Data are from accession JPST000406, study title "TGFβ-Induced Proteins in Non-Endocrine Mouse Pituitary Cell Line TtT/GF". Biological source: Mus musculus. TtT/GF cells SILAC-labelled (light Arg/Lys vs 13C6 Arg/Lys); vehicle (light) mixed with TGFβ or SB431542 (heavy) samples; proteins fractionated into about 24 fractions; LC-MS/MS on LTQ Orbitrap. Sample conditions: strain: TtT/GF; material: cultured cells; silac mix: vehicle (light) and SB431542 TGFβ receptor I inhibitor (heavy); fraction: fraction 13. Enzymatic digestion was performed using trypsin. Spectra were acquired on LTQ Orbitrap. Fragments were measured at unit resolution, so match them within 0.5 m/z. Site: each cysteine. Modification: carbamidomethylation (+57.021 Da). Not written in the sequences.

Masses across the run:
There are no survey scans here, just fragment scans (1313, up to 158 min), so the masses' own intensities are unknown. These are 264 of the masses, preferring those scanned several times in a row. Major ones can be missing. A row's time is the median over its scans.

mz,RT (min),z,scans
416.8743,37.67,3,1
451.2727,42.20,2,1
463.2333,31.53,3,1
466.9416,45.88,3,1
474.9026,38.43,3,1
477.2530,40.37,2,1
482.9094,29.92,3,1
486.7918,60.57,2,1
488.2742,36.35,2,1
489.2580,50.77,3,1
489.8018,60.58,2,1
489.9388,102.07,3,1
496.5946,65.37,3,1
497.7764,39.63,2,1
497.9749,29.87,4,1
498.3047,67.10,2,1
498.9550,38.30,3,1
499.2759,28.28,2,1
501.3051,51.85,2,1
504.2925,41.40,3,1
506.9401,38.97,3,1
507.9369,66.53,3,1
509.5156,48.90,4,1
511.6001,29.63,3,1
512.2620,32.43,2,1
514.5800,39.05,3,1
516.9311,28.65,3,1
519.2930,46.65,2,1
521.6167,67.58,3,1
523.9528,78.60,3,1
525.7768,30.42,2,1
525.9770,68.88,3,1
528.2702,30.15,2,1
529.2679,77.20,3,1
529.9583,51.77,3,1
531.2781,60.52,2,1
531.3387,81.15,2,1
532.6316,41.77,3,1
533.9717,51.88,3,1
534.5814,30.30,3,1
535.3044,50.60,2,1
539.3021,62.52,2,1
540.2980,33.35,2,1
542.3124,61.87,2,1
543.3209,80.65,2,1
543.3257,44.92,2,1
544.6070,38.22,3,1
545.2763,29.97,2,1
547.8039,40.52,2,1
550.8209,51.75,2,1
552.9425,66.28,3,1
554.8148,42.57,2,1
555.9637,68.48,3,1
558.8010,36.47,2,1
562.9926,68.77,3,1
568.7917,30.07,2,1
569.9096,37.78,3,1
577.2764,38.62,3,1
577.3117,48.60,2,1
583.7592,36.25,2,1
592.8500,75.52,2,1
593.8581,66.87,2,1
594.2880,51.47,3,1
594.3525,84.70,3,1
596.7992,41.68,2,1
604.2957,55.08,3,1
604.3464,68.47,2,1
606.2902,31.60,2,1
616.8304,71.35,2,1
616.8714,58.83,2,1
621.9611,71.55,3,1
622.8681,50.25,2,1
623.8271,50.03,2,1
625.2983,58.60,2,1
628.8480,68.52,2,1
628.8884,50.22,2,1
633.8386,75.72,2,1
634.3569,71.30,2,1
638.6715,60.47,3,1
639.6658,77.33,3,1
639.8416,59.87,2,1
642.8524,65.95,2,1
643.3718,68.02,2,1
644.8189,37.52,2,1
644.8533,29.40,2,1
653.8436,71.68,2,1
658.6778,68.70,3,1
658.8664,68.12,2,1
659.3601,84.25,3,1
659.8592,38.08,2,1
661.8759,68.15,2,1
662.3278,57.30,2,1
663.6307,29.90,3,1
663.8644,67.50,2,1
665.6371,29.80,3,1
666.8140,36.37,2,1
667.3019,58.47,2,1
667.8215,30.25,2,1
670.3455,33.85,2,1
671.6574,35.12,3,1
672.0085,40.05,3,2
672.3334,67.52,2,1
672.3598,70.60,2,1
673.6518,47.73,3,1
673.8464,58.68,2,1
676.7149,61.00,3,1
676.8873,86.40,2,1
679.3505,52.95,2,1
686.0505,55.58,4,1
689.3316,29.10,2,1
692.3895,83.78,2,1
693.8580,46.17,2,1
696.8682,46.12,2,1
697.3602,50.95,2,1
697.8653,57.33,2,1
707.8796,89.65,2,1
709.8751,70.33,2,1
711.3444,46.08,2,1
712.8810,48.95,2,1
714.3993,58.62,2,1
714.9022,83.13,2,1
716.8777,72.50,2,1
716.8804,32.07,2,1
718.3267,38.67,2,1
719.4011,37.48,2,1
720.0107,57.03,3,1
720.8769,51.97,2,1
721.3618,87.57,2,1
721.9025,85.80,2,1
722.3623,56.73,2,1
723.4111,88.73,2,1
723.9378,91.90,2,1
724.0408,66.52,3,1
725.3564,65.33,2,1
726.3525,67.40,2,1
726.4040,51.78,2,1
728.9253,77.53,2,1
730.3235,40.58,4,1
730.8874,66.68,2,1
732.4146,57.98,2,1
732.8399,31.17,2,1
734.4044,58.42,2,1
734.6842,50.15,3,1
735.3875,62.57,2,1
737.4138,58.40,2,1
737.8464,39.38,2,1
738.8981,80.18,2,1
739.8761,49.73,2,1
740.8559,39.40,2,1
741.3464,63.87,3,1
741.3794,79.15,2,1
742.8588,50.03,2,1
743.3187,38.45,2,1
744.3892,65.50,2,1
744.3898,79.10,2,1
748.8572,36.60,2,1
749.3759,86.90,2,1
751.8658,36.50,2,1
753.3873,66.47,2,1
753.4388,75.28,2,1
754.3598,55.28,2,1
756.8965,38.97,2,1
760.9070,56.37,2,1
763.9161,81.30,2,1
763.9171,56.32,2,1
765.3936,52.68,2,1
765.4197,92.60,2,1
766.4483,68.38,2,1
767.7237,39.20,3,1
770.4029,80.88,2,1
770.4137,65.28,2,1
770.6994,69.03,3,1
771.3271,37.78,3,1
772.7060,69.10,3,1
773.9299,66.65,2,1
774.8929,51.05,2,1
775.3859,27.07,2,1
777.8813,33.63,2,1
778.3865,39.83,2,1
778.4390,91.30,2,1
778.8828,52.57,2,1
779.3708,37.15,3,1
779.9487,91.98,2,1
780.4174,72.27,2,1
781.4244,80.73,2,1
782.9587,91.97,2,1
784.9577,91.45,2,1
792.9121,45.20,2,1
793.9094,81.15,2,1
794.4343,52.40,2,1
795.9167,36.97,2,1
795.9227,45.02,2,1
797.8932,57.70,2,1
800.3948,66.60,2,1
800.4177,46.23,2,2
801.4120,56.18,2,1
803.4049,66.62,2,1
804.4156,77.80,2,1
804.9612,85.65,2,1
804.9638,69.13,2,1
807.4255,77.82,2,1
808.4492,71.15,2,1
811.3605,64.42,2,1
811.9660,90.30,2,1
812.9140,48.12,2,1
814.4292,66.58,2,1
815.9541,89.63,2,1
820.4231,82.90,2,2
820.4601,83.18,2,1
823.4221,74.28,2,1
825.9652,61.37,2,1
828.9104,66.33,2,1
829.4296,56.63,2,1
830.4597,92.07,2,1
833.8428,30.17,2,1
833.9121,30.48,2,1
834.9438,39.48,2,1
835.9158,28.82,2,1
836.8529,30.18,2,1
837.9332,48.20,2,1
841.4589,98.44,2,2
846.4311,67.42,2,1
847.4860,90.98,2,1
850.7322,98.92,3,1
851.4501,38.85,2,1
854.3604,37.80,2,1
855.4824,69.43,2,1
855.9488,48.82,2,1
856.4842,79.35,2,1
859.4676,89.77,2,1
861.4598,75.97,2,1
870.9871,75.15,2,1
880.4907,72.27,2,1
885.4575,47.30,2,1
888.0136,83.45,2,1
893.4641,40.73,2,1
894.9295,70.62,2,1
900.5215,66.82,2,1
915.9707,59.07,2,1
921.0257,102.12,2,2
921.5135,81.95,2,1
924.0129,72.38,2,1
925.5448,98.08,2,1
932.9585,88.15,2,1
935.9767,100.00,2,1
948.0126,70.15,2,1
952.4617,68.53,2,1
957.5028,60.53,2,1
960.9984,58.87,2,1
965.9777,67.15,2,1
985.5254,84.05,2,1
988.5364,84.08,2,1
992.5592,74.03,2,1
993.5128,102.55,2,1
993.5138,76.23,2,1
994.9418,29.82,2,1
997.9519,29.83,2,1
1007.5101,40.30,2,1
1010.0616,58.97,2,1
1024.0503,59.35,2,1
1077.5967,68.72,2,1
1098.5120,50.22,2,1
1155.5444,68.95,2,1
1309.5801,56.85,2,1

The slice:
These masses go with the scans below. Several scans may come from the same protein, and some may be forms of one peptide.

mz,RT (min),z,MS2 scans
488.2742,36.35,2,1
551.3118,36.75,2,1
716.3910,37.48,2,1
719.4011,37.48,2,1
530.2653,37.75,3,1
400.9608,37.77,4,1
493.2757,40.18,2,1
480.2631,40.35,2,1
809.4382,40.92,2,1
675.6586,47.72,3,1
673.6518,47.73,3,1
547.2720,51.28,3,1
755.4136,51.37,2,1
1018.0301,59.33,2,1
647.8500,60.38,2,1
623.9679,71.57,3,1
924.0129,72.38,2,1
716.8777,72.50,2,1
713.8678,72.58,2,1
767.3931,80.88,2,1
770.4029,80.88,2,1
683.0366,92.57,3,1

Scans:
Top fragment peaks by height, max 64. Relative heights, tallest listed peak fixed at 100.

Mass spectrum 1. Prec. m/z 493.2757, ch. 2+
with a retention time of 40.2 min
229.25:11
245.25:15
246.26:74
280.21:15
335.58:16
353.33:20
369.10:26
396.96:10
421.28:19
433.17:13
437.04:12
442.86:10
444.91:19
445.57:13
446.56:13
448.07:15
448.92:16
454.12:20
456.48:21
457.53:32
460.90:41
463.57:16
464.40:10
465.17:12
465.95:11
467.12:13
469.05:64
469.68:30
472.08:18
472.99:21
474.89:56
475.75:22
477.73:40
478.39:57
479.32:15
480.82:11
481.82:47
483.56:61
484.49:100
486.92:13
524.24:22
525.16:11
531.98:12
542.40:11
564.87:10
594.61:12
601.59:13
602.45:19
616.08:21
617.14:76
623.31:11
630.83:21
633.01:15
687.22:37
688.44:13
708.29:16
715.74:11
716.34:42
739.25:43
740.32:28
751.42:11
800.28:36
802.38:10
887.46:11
Labelled peaks: 454.12 is y(4), 617.14 is y(5) +Y, 716.34 is y(6) +V, 369.10 is b(4), 484.49 is precursor-H2O 2+
Potential peptides:
- GIVVYTGDR[+6.0201] - firm
From: Sodium/potassium-transporting ATPase subunit alpha-1 (Atp1a1, Q8VDN2)

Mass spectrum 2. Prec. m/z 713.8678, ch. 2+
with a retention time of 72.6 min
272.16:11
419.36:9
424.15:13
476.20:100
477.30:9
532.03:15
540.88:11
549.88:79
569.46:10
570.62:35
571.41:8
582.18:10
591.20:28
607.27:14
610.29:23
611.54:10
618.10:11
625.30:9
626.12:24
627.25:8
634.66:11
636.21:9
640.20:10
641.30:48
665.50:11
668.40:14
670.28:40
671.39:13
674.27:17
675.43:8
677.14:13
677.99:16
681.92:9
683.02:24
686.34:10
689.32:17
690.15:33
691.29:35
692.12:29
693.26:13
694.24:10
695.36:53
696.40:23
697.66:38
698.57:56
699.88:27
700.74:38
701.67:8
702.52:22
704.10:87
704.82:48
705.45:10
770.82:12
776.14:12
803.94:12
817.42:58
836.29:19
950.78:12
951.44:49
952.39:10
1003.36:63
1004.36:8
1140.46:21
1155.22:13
Labelled peaks: 272.16 is y(2) +PR, 419.36 is y(3) +F, 476.20 is y(4) +G, 591.20 is y(5) +D, 704.10 is y(6) +L, 817.42 is y(7) +L, 1003.36 is y(8) +W, 1140.46 is y(9) +H, 570.62 is y(9) 2+, 670.28 is y(11) 2+ +AQ, 424.15 is b(4), 610.29 is b(5) +W, 836.29 is b(7) +LL, 951.44 is b(8) +D, 686.34 is y(6)-H2O, 582.18 is a(5), 704.82 is precursor-H2O 2+, 477.30 is y(4) isotope, 952.39 is b(8) isotope, 1004.36 is y(8) isotope
Potential peptides:
- SAQHWLLDGFPR - firm
From: Adenylate kinase 4, mitochondrial (Ak4, Q9WUR9)

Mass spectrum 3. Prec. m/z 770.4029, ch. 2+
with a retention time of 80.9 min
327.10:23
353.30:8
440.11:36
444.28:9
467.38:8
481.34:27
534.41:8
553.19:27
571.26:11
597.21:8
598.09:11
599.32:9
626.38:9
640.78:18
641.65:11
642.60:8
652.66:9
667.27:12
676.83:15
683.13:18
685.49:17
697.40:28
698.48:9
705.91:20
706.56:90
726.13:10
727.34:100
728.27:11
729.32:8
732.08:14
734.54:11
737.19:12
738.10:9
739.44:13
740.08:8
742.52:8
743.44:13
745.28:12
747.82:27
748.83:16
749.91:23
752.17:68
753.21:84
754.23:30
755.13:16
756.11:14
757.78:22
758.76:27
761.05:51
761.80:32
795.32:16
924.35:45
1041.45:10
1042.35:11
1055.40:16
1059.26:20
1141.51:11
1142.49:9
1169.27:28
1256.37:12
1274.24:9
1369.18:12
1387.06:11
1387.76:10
Labelled peaks: 481.34 is y(4), 667.27 is y(5) +W, 795.32 is y(6) +Q, 924.35 is y(7) +E, 1055.40 is y(8) +M, 1169.27 is y(9) +N, 685.49 is y(11) 2+ +SL, 745.28 is b(7), 1059.26 is b(9) +QW, 353.30 is b(4)-H2O, 467.38 is b(5)-H2O, 598.09 is b(6)-H2O, 727.34 is b(7)-H2O, 1041.45 is b(9)-H2O, 1042.35 is b(9)-NH3, 1256.37 is b(11)-H2O, 761.05 is precursor-H2O 2+, 728.27 is b(7)-H2O isotope
Potential peptides:
- GISLNMEQWSQLK[+6.0201] - firm
From: Activated RNA polymerase II transcriptional coactivator p15 (Sub1, P11031)

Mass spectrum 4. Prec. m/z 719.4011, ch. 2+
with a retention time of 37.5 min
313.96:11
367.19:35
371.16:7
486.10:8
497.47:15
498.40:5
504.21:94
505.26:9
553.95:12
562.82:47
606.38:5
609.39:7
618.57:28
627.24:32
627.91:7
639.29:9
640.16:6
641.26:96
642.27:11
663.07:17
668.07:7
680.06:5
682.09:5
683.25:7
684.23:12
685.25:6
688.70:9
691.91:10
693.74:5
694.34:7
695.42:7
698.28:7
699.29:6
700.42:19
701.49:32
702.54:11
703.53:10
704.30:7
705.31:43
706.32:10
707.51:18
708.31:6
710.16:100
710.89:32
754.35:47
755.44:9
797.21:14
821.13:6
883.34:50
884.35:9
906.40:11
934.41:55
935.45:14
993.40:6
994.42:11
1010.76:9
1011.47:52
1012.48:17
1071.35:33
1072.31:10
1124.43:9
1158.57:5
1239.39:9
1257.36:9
Labelled peaks: 367.19 is y(3) +SVR[+6.0201], 504.21 is y(4) +H, 641.26 is y(5) +H, 754.35 is y(6) +L, 883.34 is y(7) +E, 1011.47 is y(8) +Q, 1124.43 is y(9) +I, 562.82 is y(9) 2+, 627.24 is y(10) 2+ +E, 663.07 is y(11) 2+ +A, 313.96 is b(3) +LAE, 684.23 is b(6) +IQE, 797.21 is b(7) +L, 934.41 is b(8) +H, 1071.35 is b(9) +H, 1158.57 is b(10) +S, 486.10 is y(4)-H2O, 993.40 is y(8)-H2O, 994.42 is y(8)-NH3, 906.40 is a(8), 710.16 is precursor-H2O 2+, 505.26 is y(4) isotope, 642.27 is y(5) isotope, 685.25 is b(6) isotope, 755.44 is y(6) isotope, 884.35 is y(7) isotope, 935.45 is b(8) isotope, 1012.48 is y(8) isotope, 1072.31 is b(9) isotope
Potential peptides:
- LAEIQELHHSVR[+6.0201] - firm
From: Coiled-coil domain-containing protein 22 (Ccdc22, Q9JIG7)

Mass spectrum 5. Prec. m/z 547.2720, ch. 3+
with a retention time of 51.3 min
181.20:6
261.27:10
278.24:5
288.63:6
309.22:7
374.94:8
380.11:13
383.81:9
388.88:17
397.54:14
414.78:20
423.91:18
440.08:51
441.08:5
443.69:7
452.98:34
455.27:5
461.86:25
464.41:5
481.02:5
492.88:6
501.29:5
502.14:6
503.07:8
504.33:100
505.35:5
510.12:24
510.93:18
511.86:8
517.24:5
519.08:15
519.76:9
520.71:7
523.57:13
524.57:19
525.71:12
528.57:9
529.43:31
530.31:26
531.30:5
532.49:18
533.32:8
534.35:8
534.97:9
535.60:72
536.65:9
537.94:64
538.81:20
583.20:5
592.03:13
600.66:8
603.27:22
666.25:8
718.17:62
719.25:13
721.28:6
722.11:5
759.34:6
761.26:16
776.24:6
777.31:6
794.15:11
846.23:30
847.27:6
Labelled peaks: 181.20 is y(1) +R[+6.0201], 309.22 is y(2) +Q, 440.08 is y(3) +M, 603.27 is y(4) +Y, 718.17 is y(5) +D, 846.23 is y(6) +Q, 423.91 is y(6) 2+, 523.57 is y(8) 2+ +SL, 794.15 is b(7), 397.54 is b(7) 2+, 519.08 is b(9) 2+ +QD, 600.66 is b(10) 2+ +Y, 666.25 is b(11) 2+ +M, 776.24 is b(7)-H2O, 510.12 is b(9)-H2O 2+, 461.86 is b(8) 2+ or y(11) 3+, 441.08 is y(3) isotope, 719.25 is y(5) isotope, 847.27 is y(6) isotope
Potential peptides:
- QQHLSSLQDYMQR[+6.0201] - firm
From: Periplakin (Ppl, Q9R269)

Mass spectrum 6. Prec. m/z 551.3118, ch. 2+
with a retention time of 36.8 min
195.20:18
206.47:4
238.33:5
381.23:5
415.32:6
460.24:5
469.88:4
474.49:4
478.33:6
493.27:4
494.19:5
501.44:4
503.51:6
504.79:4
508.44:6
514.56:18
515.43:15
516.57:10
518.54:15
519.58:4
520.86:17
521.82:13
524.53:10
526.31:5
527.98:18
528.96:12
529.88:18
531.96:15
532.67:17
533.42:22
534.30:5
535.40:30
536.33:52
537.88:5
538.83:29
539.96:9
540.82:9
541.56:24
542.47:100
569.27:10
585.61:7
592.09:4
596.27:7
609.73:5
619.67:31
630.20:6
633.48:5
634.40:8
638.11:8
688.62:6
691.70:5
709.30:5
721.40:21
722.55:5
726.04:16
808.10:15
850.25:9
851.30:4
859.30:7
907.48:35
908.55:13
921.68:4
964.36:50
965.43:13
Labelled peaks: 535.40 is y(5), 634.40 is y(6) +V, 721.40 is y(7) +S, 850.25 is y(8) +E, 907.48 is y(9) +G, 964.36 is y(10) +G, 195.20 is b(2) +HG, 381.23 is b(4) +GE, 638.11 is b(7) +SVA, 709.30 is b(8) +A, 542.47 is precursor-H2O 2+, 722.55 is y(7) isotope, 851.30 is y(8) isotope, 908.55 is y(9) isotope, 965.43 is y(10) isotope
Potential peptides:
- HGGESVAAVLR[+6.0201] - firm
From: 2-hydroxyacyl-CoA lyase 2 (Ilvbl, Q8BU33)

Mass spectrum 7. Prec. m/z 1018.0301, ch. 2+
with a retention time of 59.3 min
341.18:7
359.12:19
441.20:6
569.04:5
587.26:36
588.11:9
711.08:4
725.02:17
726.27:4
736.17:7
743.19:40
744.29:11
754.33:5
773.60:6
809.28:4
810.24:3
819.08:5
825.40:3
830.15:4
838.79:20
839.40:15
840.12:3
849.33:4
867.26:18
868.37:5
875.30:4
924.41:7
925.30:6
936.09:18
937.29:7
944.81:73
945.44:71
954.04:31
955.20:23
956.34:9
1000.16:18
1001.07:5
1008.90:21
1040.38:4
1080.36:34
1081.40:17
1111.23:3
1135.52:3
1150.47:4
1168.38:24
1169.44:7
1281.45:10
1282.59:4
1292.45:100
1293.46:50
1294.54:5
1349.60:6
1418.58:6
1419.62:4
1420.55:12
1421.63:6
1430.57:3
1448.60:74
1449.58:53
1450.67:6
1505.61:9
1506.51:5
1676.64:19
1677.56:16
Labelled peaks: 359.12 is y(3) +PDK, 587.26 is y(5) +PM, 743.19 is y(7) +GV, 1111.23 is y(10) +RPD, 1168.38 is y(11) +G, 1281.45 is y(12) +L, 1418.58 is y(13) +H, 1505.61 is y(14) +S, 875.30 is y(16) 2+ +LM, 754.33 is b(7), 867.26 is b(8) +L, 924.41 is b(9) +G, 1080.36 is b(10) +R, 1292.45 is b(12) +PD, 1349.60 is b(13) +G, 1448.60 is b(14) +V, 1676.64 is b(16) +PM, 838.79 is b(16) 2+, 944.81 is b(18) 2+ +PD, 569.04 is y(5)-H2O, 840.12 is y(8)-H2O, 1150.47 is y(11)-H2O, 736.17 is b(7)-H2O, 849.33 is b(8)-H2O, 1430.57 is b(14)-H2O, 1420.55 is a(14), 1008.90 is precursor-H2O 2+, 588.11 is y(5) isotope, 744.29 is y(7) isotope, 868.37 is b(8) isotope, 1081.40 is b(10) isotope, 1169.44 is y(11) isotope, 1282.59 is y(12) isotope, 1293.46 is b(12) isotope, 1419.62 is y(13) isotope, 1449.58 is b(14) isotope, 1506.51 is y(14) isotope, 1677.56 is b(16) isotope
Potential peptides:
- SVVLMSHLGRPDGVPMPDK - firm
From: Phosphoglycerate kinase 1 (Pgk1, P09411)

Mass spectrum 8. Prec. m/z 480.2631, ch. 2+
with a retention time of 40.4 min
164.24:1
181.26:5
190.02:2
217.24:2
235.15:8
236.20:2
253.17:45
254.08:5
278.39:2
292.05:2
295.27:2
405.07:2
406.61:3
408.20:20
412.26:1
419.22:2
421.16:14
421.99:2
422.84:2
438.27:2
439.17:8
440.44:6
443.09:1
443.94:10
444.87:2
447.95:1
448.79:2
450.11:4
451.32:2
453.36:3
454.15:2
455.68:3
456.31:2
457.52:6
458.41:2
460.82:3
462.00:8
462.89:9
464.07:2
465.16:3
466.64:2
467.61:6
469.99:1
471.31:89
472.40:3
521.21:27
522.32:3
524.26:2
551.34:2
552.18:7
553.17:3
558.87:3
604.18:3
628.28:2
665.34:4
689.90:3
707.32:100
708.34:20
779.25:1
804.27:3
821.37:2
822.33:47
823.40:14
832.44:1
Labelled peaks: 181.26 is y(1) +R[+6.0201], 295.27 is y(2) +N, 408.20 is y(3) +I, 521.21 is y(4) +I, 707.32 is y(5) +W, 822.33 is y(6) +D, 253.17 is b(2) +HD, 439.17 is b(3) +W, 552.18 is b(4) +I, 665.34 is b(5) +I, 235.15 is b(2)-H2O, 421.16 is b(3)-H2O, 471.31 is precursor-H2O 2+, 421.99 is b(3)-H2O isotope, 522.32 is y(4) isotope, 553.17 is b(4) isotope, 708.34 is y(5) isotope, 823.40 is y(6) isotope
Potential peptides:
- HDWIINR[+6.0201] - firm
From: Holocytochrome c-type synthase (Hccs, P53702)

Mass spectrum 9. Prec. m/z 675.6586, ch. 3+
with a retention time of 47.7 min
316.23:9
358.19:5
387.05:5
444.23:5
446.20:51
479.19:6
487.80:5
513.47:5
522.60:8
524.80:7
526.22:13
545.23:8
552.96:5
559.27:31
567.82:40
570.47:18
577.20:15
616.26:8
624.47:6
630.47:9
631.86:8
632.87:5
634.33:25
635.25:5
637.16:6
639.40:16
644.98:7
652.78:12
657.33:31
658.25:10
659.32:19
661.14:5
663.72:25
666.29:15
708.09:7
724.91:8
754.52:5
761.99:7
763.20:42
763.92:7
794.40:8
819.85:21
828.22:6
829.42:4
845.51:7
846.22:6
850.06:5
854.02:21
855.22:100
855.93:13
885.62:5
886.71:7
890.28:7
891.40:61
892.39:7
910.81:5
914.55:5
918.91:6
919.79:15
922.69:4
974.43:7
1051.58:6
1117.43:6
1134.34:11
Labelled peaks: 577.20 is y(5), 634.33 is y(6) +G, 794.40 is y(7) +C, 891.40 is y(8) +P, 446.20 is y(8) 2+, 1051.58 is y(9) +C, 526.22 is y(9) 2+, 659.32 is y(11) 2+ +HE, 763.20 is y(13) 2+ +HA, 819.85 is y(14) 2+ +L, 855.22 is y(15) 2+ +A, 919.79 is y(16) 2+ +E, 316.23 is b(2) +WE, 387.05 is b(3) +A, 637.16 is b(5) +LH, 845.51 is b(7) +AH, 974.43 is b(8) +E, 487.80 is b(8) 2+, 1134.34 is b(9) +C, 567.82 is b(9) 2+, 724.91 is b(12) 2+ +PCG, 635.25 is y(6) isotope, 892.39 is y(8) isotope
Potential peptides:
- WEALHAHECPCGPSLVR[+6.0201] - firm
From: Holocytochrome c-type synthase (Hccs, P53702)

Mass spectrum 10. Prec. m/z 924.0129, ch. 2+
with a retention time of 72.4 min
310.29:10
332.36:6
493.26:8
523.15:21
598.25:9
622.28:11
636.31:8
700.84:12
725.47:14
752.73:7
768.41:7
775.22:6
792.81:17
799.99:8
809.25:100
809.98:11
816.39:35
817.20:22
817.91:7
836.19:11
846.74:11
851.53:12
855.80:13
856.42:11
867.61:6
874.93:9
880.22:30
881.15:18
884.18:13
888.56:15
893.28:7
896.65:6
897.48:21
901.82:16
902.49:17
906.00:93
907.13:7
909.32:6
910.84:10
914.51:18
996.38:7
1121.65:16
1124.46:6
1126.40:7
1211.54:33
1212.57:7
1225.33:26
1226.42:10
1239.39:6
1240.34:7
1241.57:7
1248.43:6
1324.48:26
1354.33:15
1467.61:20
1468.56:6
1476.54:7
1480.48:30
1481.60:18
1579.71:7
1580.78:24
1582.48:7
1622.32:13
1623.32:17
Labelled peaks: 493.26 is y(4), 622.28 is y(5) +E, 996.38 is y(8) +QFV, 1124.46 is y(9) +Q, 1211.54 is y(10) +S, 1324.48 is y(11) +L, 1480.48 is y(13) +GV, 809.25 is y(14) 2+ +H, 523.15 is b(5), 636.31 is b(6) +L, 1126.40 is b(10), 1225.33 is b(11) +V, 1354.33 is b(12) +E, 1467.61 is b(13) +L, 1580.78 is b(14) +I, 1212.57 is y(10) isotope, 1226.42 is b(11) isotope, 1468.56 is b(13) isotope, 1481.60 is y(13) isotope
Potential peptides:
- TQHGVLSQQFVELINK[+6.0201] - firm
From: Syntaxin-4 (Stx4, P70452)

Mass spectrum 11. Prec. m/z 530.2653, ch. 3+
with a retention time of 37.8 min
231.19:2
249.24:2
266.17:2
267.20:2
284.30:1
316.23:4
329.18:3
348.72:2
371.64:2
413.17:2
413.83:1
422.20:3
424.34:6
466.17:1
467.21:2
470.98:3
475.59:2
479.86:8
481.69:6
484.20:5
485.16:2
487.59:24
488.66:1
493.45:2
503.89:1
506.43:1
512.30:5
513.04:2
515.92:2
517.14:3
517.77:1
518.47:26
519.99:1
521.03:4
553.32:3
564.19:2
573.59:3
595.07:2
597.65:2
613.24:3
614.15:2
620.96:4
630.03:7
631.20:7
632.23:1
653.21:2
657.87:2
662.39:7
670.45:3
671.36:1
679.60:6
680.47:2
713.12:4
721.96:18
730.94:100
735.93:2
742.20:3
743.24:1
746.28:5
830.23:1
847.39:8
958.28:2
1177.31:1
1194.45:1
Labelled peaks: 484.20 is y(4), 631.20 is y(5) +F, 316.23 is y(5) 2+, 746.28 is y(6) +D, 847.39 is y(7) +T, 424.34 is y(7) 2+, 1194.45 is y(10) +AFE, 662.39 is y(11) 2+ +E, 730.94 is y(12) 2+ +H, 487.59 is y(12) 3+, 742.20 is b(6), 422.20 is b(7) 2+ +T, 721.96 is b(12) 2+ or y(12)-H2O 2+, 485.16 is y(4) isotope, 632.23 is y(5) isotope, 743.24 is b(6) isotope
Potential peptides:
- KHEAFETDFTVHK - firm
From: Spectrin alpha chain, non-erythrocytic 1 (Sptan1, P16546)

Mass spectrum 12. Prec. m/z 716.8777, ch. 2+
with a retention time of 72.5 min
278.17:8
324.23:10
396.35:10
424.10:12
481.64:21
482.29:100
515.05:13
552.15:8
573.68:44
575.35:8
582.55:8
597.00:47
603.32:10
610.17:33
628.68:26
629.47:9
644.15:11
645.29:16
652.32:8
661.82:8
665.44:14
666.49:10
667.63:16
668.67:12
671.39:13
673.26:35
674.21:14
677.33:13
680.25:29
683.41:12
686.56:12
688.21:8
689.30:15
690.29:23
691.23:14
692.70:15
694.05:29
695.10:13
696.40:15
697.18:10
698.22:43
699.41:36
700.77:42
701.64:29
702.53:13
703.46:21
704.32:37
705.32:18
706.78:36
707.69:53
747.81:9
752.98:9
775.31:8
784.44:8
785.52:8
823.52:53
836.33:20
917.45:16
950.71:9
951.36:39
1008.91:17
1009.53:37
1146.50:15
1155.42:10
Relative to scan 2, the neutral mass is about 6.02 Da heavier. The peaks in common include scan 2's b(4), b(5), b(7) and b(8). Moved by the same mass: scan 2's y(2) to 278.17, y(4) to 482.29, y(5) to 597.00, y(7) to 823.52, y(8) to 1009.53.
Labelled peaks: 278.17 is y(2) +PR[+6.0201], 482.29 is y(4) +GF, 597.00 is y(5) +D, 823.52 is y(7) +LL, 1009.53 is y(8) +W, 1146.50 is y(9) +H, 573.68 is y(9) 2+, 673.26 is y(11) 2+ +AQ, 424.10 is b(4), 610.17 is b(5) +W, 836.33 is b(7) +LL, 951.36 is b(8) +D, 1155.42 is b(10) +GF, 707.69 is precursor-H2O 2+
Potential peptides:
- SAQHWLLDGFPR[+6.0201] - firm
From: Adenylate kinase 4, mitochondrial (Ak4, Q9WUR9)

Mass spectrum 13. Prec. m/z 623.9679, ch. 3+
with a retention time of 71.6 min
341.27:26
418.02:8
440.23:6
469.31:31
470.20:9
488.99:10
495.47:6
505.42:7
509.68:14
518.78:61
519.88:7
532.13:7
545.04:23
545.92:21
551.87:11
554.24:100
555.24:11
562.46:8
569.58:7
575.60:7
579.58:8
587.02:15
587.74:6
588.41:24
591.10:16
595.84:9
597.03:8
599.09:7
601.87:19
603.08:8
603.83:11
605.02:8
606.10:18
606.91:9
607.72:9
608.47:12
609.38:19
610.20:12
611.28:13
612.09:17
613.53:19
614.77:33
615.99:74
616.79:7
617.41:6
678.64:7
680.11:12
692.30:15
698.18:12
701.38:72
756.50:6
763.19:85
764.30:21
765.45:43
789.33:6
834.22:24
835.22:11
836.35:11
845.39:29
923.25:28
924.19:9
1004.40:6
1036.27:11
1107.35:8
Labelled peaks: 469.31 is y(3) +QCR[+6.0201], 615.99 is y(4) +F, 763.19 is y(5) +F, 834.22 is y(6) +A, 1004.40 is y(8) +GL, 587.02 is y(10) 2+ +PA, 698.18 is b(6), 923.25 is b(9) +PAG, 1036.27 is b(10) +L, 518.78 is b(10) 2+, 1107.35 is b(11) +A, 554.24 is b(11) 2+, 701.38 is b(13) 2+ +FF, 765.45 is b(14) 2+ +Q, 845.39 is b(15) 2+ +C, 599.09 is y(4)-NH3, 680.11 is b(6)-H2O, 509.68 is b(10)-H2O 2+, 692.30 is b(13)-H2O 2+, 836.35 is b(15)-H2O 2+, 470.20 is y(3) isotope, 764.30 is y(5) isotope, 835.22 is y(6) isotope, 924.19 is b(9) isotope
Potential peptides:
- HQEAMTPAGLAFFQCR[+6.0201] - firm
From: Large ribosomal subunit protein mL38 (Mrpl38, Q8K2M0)

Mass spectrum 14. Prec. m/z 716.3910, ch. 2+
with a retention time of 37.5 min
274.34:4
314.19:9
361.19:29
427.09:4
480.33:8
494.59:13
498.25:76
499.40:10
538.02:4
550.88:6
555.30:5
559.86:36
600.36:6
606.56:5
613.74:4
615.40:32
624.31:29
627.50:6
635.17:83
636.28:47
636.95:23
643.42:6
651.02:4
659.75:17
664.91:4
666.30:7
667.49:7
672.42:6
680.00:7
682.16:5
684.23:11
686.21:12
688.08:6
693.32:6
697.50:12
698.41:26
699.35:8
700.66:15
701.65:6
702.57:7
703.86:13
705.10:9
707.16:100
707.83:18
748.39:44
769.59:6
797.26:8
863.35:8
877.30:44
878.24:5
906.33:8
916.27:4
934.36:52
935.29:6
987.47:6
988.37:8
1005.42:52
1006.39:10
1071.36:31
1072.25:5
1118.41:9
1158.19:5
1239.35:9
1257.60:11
Compared with scan 4, this peptide measures about 6.02 Da lighter. Shared peaks include that scan's b(3), b(6), b(7), b(8) and b(9). Shifted by that mass: that scan's y(3) to 361.19, y(4) to 498.25, y(5) to 635.17, y(6) to 748.39, y(7) to 877.30.
Labelled peaks: 361.19 is y(3) +SVR, 498.25 is y(4) +H, 635.17 is y(5) +H, 748.39 is y(6) +L, 877.30 is y(7) +E, 1005.42 is y(8) +Q, 1118.41 is y(9) +I, 559.86 is y(9) 2+, 624.31 is y(10) 2+ +E, 659.75 is y(11) 2+ +A, 314.19 is b(3) +LAE, 427.09 is b(4) +I, 555.30 is b(5) +Q, 684.23 is b(6) +E, 797.26 is b(7) +L, 934.36 is b(8) +H, 1071.36 is b(9) +H, 1257.60 is b(11) +SV, 987.47 is y(8)-H2O, 988.37 is y(8)-NH3, 615.40 is y(10)-H2O 2+, 538.02 is b(5)-NH3, 666.30 is b(6)-H2O, 916.27 is b(8)-H2O, 906.33 is a(8), 707.16 is precursor-H2O 2+, 499.40 is y(4) isotope, 878.24 is y(7) isotope, 935.29 is b(8) isotope, 1006.39 is y(8) isotope, 1072.25 is b(9) isotope
Potential peptides:
- LAEIQELHHSVR - firm
From: Coiled-coil domain-containing protein 22 (Ccdc22, Q9JIG7)

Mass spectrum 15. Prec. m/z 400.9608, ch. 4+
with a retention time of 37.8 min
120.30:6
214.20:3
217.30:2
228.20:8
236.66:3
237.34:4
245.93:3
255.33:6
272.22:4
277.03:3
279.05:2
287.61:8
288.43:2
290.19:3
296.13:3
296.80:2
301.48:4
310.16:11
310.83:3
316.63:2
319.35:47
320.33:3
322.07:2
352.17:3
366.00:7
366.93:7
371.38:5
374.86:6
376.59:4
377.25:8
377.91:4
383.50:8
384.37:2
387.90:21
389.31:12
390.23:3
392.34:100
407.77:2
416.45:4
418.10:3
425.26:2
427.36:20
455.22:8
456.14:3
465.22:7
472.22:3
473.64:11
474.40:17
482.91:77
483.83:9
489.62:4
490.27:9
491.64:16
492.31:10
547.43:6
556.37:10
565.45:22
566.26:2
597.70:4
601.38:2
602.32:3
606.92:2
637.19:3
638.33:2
Labelled peaks: 290.19 is y(2) +HK[+6.0201], 389.31 is y(3) +V, 490.27 is y(4) +T, 319.35 is y(5) 2+ +F, 427.36 is y(7) 2+ +TD, 491.64 is y(8) 2+ +E, 565.45 is y(9) 2+ +F, 310.16 is b(5) 2+, 482.91 is b(8) 2+ +ETD, 473.64 is b(8)-H2O 2+, 556.37 is b(9) 2+ or y(9)-H2O 2+, 390.23 is y(3) isotope
Potential peptides:
- K[+6.0201]HEAFETDFTVHK[+6.0201] - firm
From: Spectrin alpha chain, non-erythrocytic 1 (Sptan1, P16546)

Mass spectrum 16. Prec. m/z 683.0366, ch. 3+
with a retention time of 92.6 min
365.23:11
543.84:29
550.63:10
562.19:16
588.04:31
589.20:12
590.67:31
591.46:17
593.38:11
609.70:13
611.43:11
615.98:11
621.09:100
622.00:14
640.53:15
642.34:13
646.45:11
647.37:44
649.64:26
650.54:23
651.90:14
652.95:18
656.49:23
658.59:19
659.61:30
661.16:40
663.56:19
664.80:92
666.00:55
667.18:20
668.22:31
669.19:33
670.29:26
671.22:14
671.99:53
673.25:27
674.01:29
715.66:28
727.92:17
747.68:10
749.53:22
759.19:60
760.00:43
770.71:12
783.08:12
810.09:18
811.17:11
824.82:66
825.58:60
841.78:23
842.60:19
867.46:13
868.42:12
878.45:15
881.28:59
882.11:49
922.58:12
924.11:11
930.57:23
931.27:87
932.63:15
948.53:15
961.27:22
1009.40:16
Labelled peaks: 365.23 is y(3) +PDK[+6.0201], 593.38 is y(5) +PM, 749.53 is y(7) +GV, 590.67 is y(11) 2+, 647.37 is y(12) 2+ +L, 759.19 is y(14) 2+ +SH, 824.82 is y(15) 2+ +M, 881.28 is y(16) 2+ +L, 931.27 is y(17) 2+ +V, 621.09 is y(17) 3+, 867.46 is b(8), 543.84 is b(10) 2+ +GR[+6.0201], 727.92 is b(14) 2+
Potential peptides:
- SVVLMSHLGR[+6.0201]PDGVPMPDK[+6.0201] - firm
From: Phosphoglycerate kinase 1 (Pgk1, P09411)

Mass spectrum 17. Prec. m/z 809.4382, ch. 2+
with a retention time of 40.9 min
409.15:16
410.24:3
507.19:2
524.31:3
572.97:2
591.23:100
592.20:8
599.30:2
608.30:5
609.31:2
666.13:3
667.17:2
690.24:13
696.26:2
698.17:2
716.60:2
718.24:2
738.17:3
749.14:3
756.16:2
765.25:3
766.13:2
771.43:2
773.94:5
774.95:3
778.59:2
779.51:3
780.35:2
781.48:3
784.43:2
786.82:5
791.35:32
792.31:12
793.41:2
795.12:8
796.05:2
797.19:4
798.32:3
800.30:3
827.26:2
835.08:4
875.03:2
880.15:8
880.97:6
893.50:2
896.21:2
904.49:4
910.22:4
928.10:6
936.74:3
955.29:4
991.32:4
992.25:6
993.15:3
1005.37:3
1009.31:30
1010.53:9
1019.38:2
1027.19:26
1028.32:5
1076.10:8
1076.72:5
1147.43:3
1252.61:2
Labelled peaks: 591.23 is y(6), 690.24 is y(7) +V, 791.35 is y(8) +T, 904.49 is y(9) +L, 1147.43 is y(12) +AGD, 827.26 is b(8), 1027.19 is b(10) +TV, 1252.61 is b(13) +PAG, 1009.31 is b(10)-H2O, 592.20 is y(6) isotope, 792.31 is y(8) isotope, 1028.32 is b(10) isotope
Potential peptides:
- LTQQAGDLTVPAGGQR[+6.0201] - firm
From: Arfaptin-1 (Arfip1, G5E8V9)

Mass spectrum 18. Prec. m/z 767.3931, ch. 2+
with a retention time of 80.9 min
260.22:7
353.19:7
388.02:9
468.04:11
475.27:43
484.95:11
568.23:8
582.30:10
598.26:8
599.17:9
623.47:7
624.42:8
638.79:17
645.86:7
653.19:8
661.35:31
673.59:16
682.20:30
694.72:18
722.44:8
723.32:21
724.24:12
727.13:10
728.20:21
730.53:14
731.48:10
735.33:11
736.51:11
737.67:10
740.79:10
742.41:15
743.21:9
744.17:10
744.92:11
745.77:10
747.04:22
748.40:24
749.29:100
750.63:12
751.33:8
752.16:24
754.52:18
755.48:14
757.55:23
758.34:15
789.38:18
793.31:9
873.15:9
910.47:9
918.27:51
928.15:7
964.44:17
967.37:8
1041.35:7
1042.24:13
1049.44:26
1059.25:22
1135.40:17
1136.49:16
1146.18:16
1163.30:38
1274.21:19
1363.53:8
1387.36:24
Relative to scan 3, this peptide measures about 6.02 Da lighter. Shared peaks include that scan's b(9). Moved by the same mass: that scan's y(4) to 475.27, y(5) to 661.35, y(6) to 789.38, y(7) to 918.27, y(8) to 1049.44.
Labelled peaks: 260.22 is y(2) +LK, 388.02 is y(3) +Q, 475.27 is y(4) +S, 661.35 is y(5) +W, 789.38 is y(6) +Q, 918.27 is y(7) +E, 1049.44 is y(8) +M, 1163.30 is y(9) +N, 582.30 is y(9) 2+, 638.79 is y(10) 2+ +L, 1363.53 is y(11) +S, 682.20 is y(11) 2+, 484.95 is b(5), 873.15 is b(8) +MEQ, 1059.25 is b(9) +W, 1146.18 is b(10) +S, 1274.21 is b(11) +Q, 1387.36 is b(12) +L, 353.19 is b(4)-H2O, 468.04 is b(5)-NH3, 599.17 is b(6)-NH3, 727.13 is b(7)-H2O, 728.20 is b(7)-NH3, 1041.35 is b(9)-H2O, 1042.24 is b(9)-NH3
Potential peptides:
- GISLNMEQWSQLK - firm
From: Activated RNA polymerase II transcriptional coactivator p15 (Sub1, P11031)

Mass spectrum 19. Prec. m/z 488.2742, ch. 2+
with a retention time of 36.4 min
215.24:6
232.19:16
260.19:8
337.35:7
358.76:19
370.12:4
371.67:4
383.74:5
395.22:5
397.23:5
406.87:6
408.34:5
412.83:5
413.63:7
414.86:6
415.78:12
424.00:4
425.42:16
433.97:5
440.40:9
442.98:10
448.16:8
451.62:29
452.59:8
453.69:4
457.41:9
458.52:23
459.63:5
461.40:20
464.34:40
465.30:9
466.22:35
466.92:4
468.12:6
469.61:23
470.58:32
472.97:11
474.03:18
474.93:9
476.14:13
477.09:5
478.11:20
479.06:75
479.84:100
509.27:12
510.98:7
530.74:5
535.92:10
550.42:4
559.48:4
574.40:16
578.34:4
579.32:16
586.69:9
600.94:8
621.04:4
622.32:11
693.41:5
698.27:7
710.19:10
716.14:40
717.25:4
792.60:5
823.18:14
Labelled peaks: 466.22 is y(4), 579.32 is y(5) +L, 716.14 is y(6) +H, 358.76 is y(6) 2+, 397.23 is b(3) +CVH, 710.19 is b(6) +LEA, 823.18 is b(7) +L, 448.16 is y(4)-H2O, 698.27 is y(6)-H2O, 232.19 is a(2), 479.06 is precursor-H2O 2+, 717.25 is y(6) isotope
Potential peptides:
- CVHLEALK[+6.0201] - firm
From: Conserved oligomeric Golgi complex subunit 7 (Cog7, Q3UM29)

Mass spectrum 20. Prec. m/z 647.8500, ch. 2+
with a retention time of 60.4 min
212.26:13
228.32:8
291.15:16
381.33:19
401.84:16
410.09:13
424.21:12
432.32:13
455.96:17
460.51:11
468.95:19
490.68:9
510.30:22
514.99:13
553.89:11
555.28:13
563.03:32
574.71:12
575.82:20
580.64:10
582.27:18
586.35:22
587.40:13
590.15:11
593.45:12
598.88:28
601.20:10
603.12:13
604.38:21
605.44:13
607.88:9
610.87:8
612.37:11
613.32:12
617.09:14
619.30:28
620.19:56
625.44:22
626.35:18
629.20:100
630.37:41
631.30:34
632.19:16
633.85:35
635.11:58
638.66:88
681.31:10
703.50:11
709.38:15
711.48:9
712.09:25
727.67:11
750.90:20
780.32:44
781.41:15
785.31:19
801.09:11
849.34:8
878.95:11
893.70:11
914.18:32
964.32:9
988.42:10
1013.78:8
Labelled peaks: 381.33 is y(3) +SLR[+6.0201], 510.30 is y(4) +E, 709.38 is y(6) +QA, 780.32 is y(7) +A, 964.32 is y(9) +AI, 563.03 is y(10) 2+ +C, 619.30 is y(11) 2+ +L, 586.35 is b(6), 785.31 is b(8) +QA, 914.18 is b(9) +E, 638.66 is precursor-H2O 2+, 781.41 is y(7) isotope
Potential peptides:
- GLCAIAQAESLR[+6.0201] - firm
From: Small ribosomal subunit protein uS3 (Rps3, P62908)

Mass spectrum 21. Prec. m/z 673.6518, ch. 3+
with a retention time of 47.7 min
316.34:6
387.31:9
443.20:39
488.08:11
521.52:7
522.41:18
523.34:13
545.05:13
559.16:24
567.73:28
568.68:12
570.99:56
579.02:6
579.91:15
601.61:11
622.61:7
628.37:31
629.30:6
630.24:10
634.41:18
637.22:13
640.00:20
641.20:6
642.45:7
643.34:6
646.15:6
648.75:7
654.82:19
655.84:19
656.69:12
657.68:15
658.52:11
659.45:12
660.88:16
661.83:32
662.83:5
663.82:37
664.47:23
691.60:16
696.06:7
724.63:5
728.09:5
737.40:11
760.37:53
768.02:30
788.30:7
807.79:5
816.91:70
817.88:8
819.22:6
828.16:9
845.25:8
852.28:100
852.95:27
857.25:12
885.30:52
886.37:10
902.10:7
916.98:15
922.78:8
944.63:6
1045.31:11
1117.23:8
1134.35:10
Relative to scan 9, this peptide measures about 6.02 Da lighter. Recurring here: that scan's b(5), b(7), b(8) 2+, b(9), b(9) 2+ and b(12) 2+. Shifted by that mass, divided by the ion's charge: scan 9's y(5) to 570.99, y(6) to 628.37, y(7) to 788.30, y(8) to 885.30, y(8) 2+ to 443.20.
Labelled peaks: 387.31 is y(3) +LVR, 570.99 is y(5) +PS, 628.37 is y(6) +G, 788.30 is y(7) +C, 885.30 is y(8) +P, 443.20 is y(8) 2+, 1045.31 is y(9) +C, 691.60 is y(12) 2+ +AHE, 760.37 is y(13) 2+ +H, 852.28 is y(15) 2+ +AL, 916.98 is y(16) 2+ +E, 637.22 is b(5), 845.25 is b(7) +AH, 488.08 is b(8) 2+ +E, 1134.35 is b(9) +C, 567.73 is b(9) 2+, 696.06 is b(11) 2+ +PC, 724.63 is b(12) 2+ +G, 922.78 is b(16) 2+, 545.05 is y(14) 3+ or b(14) 3+, 816.91 is y(14) 2+ or b(14) 2+, 629.30 is y(6) isotope, 886.37 is y(8) isotope
Potential peptides:
- WEALHAHECPCGPSLVR - firm
From: Holocytochrome c-type synthase (Hccs, P53702)

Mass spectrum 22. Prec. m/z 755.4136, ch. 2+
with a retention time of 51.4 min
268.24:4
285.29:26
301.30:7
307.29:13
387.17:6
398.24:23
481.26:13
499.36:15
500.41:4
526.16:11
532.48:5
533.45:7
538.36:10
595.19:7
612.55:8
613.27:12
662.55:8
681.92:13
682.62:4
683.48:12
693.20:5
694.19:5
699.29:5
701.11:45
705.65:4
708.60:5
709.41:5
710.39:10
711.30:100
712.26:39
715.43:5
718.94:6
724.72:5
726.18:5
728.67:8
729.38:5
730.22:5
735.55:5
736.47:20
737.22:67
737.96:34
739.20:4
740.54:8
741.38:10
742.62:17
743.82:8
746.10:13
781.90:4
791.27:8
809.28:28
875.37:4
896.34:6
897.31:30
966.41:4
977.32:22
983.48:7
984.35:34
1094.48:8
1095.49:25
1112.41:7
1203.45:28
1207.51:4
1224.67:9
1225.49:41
Labelled peaks: 307.29 is y(3) +PGK[+6.0201], 701.11 is y(7), 897.31 is y(9) +PV, 984.35 is y(10) +S, 1112.41 is y(11) +Q, 1225.49 is y(12) +I, 681.92 is y(13) 2+ +H, 398.24 is b(3) +FHI, 526.16 is b(4) +Q, 710.39 is b(6) +SP, 809.28 is b(7) +V, 977.32 is b(9) +PA, 1203.45 is b(11) +PE, 966.41 is y(10)-H2O, 1094.48 is y(11)-H2O, 1095.49 is y(11)-NH3, 1207.51 is y(12)-H2O, 595.19 is b(5)-H2O, 693.20 is b(6)-NH3, 791.27 is b(7)-H2O, 613.27 is b(5) or y(12) 2+, 746.10 is precursor-H2O 2+
Potential peptides:
- FHIQSPVPAPEPGK[+6.0201] - firm
From: Laminin subunit alpha-5 (Lama5, Q61001)

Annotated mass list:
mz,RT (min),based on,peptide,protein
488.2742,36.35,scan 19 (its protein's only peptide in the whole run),CVHLEALK[+6.0201],Cog7 (rests on one peptide)
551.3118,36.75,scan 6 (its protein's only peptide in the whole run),HGGESVAAVLR[+6.0201],Ilvbl (rests on one peptide)
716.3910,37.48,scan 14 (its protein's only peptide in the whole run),LAEIQELHHSVR,Ccdc22 (rests on one peptide)
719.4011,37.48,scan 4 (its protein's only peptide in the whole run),LAEIQELHHSVR[+6.0201],Ccdc22 (rests on one peptide)
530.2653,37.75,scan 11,KHEAFETDFTVHK,Sptan1
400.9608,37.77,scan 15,K[+6.0201]HEAFETDFTVHK[+6.0201],Sptan1
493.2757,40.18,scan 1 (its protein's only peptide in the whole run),GIVVYTGDR[+6.0201],Atp1a1 (rests on one peptide)
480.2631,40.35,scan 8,HDWIINR[+6.0201],Hccs
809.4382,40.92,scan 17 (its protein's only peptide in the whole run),LTQQAGDLTVPAGGQR[+6.0201],Arfip1 (rests on one peptide)
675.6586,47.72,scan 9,WEALHAHECPCGPSLVR[+6.0201],Hccs
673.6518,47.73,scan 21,WEALHAHECPCGPSLVR,Hccs
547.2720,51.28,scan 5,QQHLSSLQDYMQR[+6.0201],Ppl
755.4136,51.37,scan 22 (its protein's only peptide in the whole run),FHIQSPVPAPEPGK[+6.0201],Lama5 (rests on one peptide)
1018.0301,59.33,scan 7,SVVLMSHLGRPDGVPMPDK,Pgk1
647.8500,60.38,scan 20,GLCAIAQAESLR[+6.0201],Rps3
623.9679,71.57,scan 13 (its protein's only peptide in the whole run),HQEAMTPAGLAFFQCR[+6.0201],Mrpl38 (rests on one peptide)
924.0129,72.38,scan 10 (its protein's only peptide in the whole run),TQHGVLSQQFVELINK[+6.0201],Stx4 (rests on one peptide)
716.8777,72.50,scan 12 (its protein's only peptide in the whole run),SAQHWLLDGFPR[+6.0201],Ak4 (rests on one peptide)
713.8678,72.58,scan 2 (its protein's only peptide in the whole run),SAQHWLLDGFPR,Ak4 (rests on one peptide)
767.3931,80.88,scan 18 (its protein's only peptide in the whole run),GISLNMEQWSQLK,Sub1 (rests on one peptide)
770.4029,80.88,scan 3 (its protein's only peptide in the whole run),GISLNMEQWSQLK[+6.0201],Sub1 (rests on one peptide)
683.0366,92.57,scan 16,SVVLMSHLGR[+6.0201]PDGVPMPDK[+6.0201],Pgk1

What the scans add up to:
- Scans 8, 9 and 21: 2 peptides of Holocytochrome c-type synthase (Hccs, P53702). These scans cover residues 172-188 and 215-221 of its 272 residues.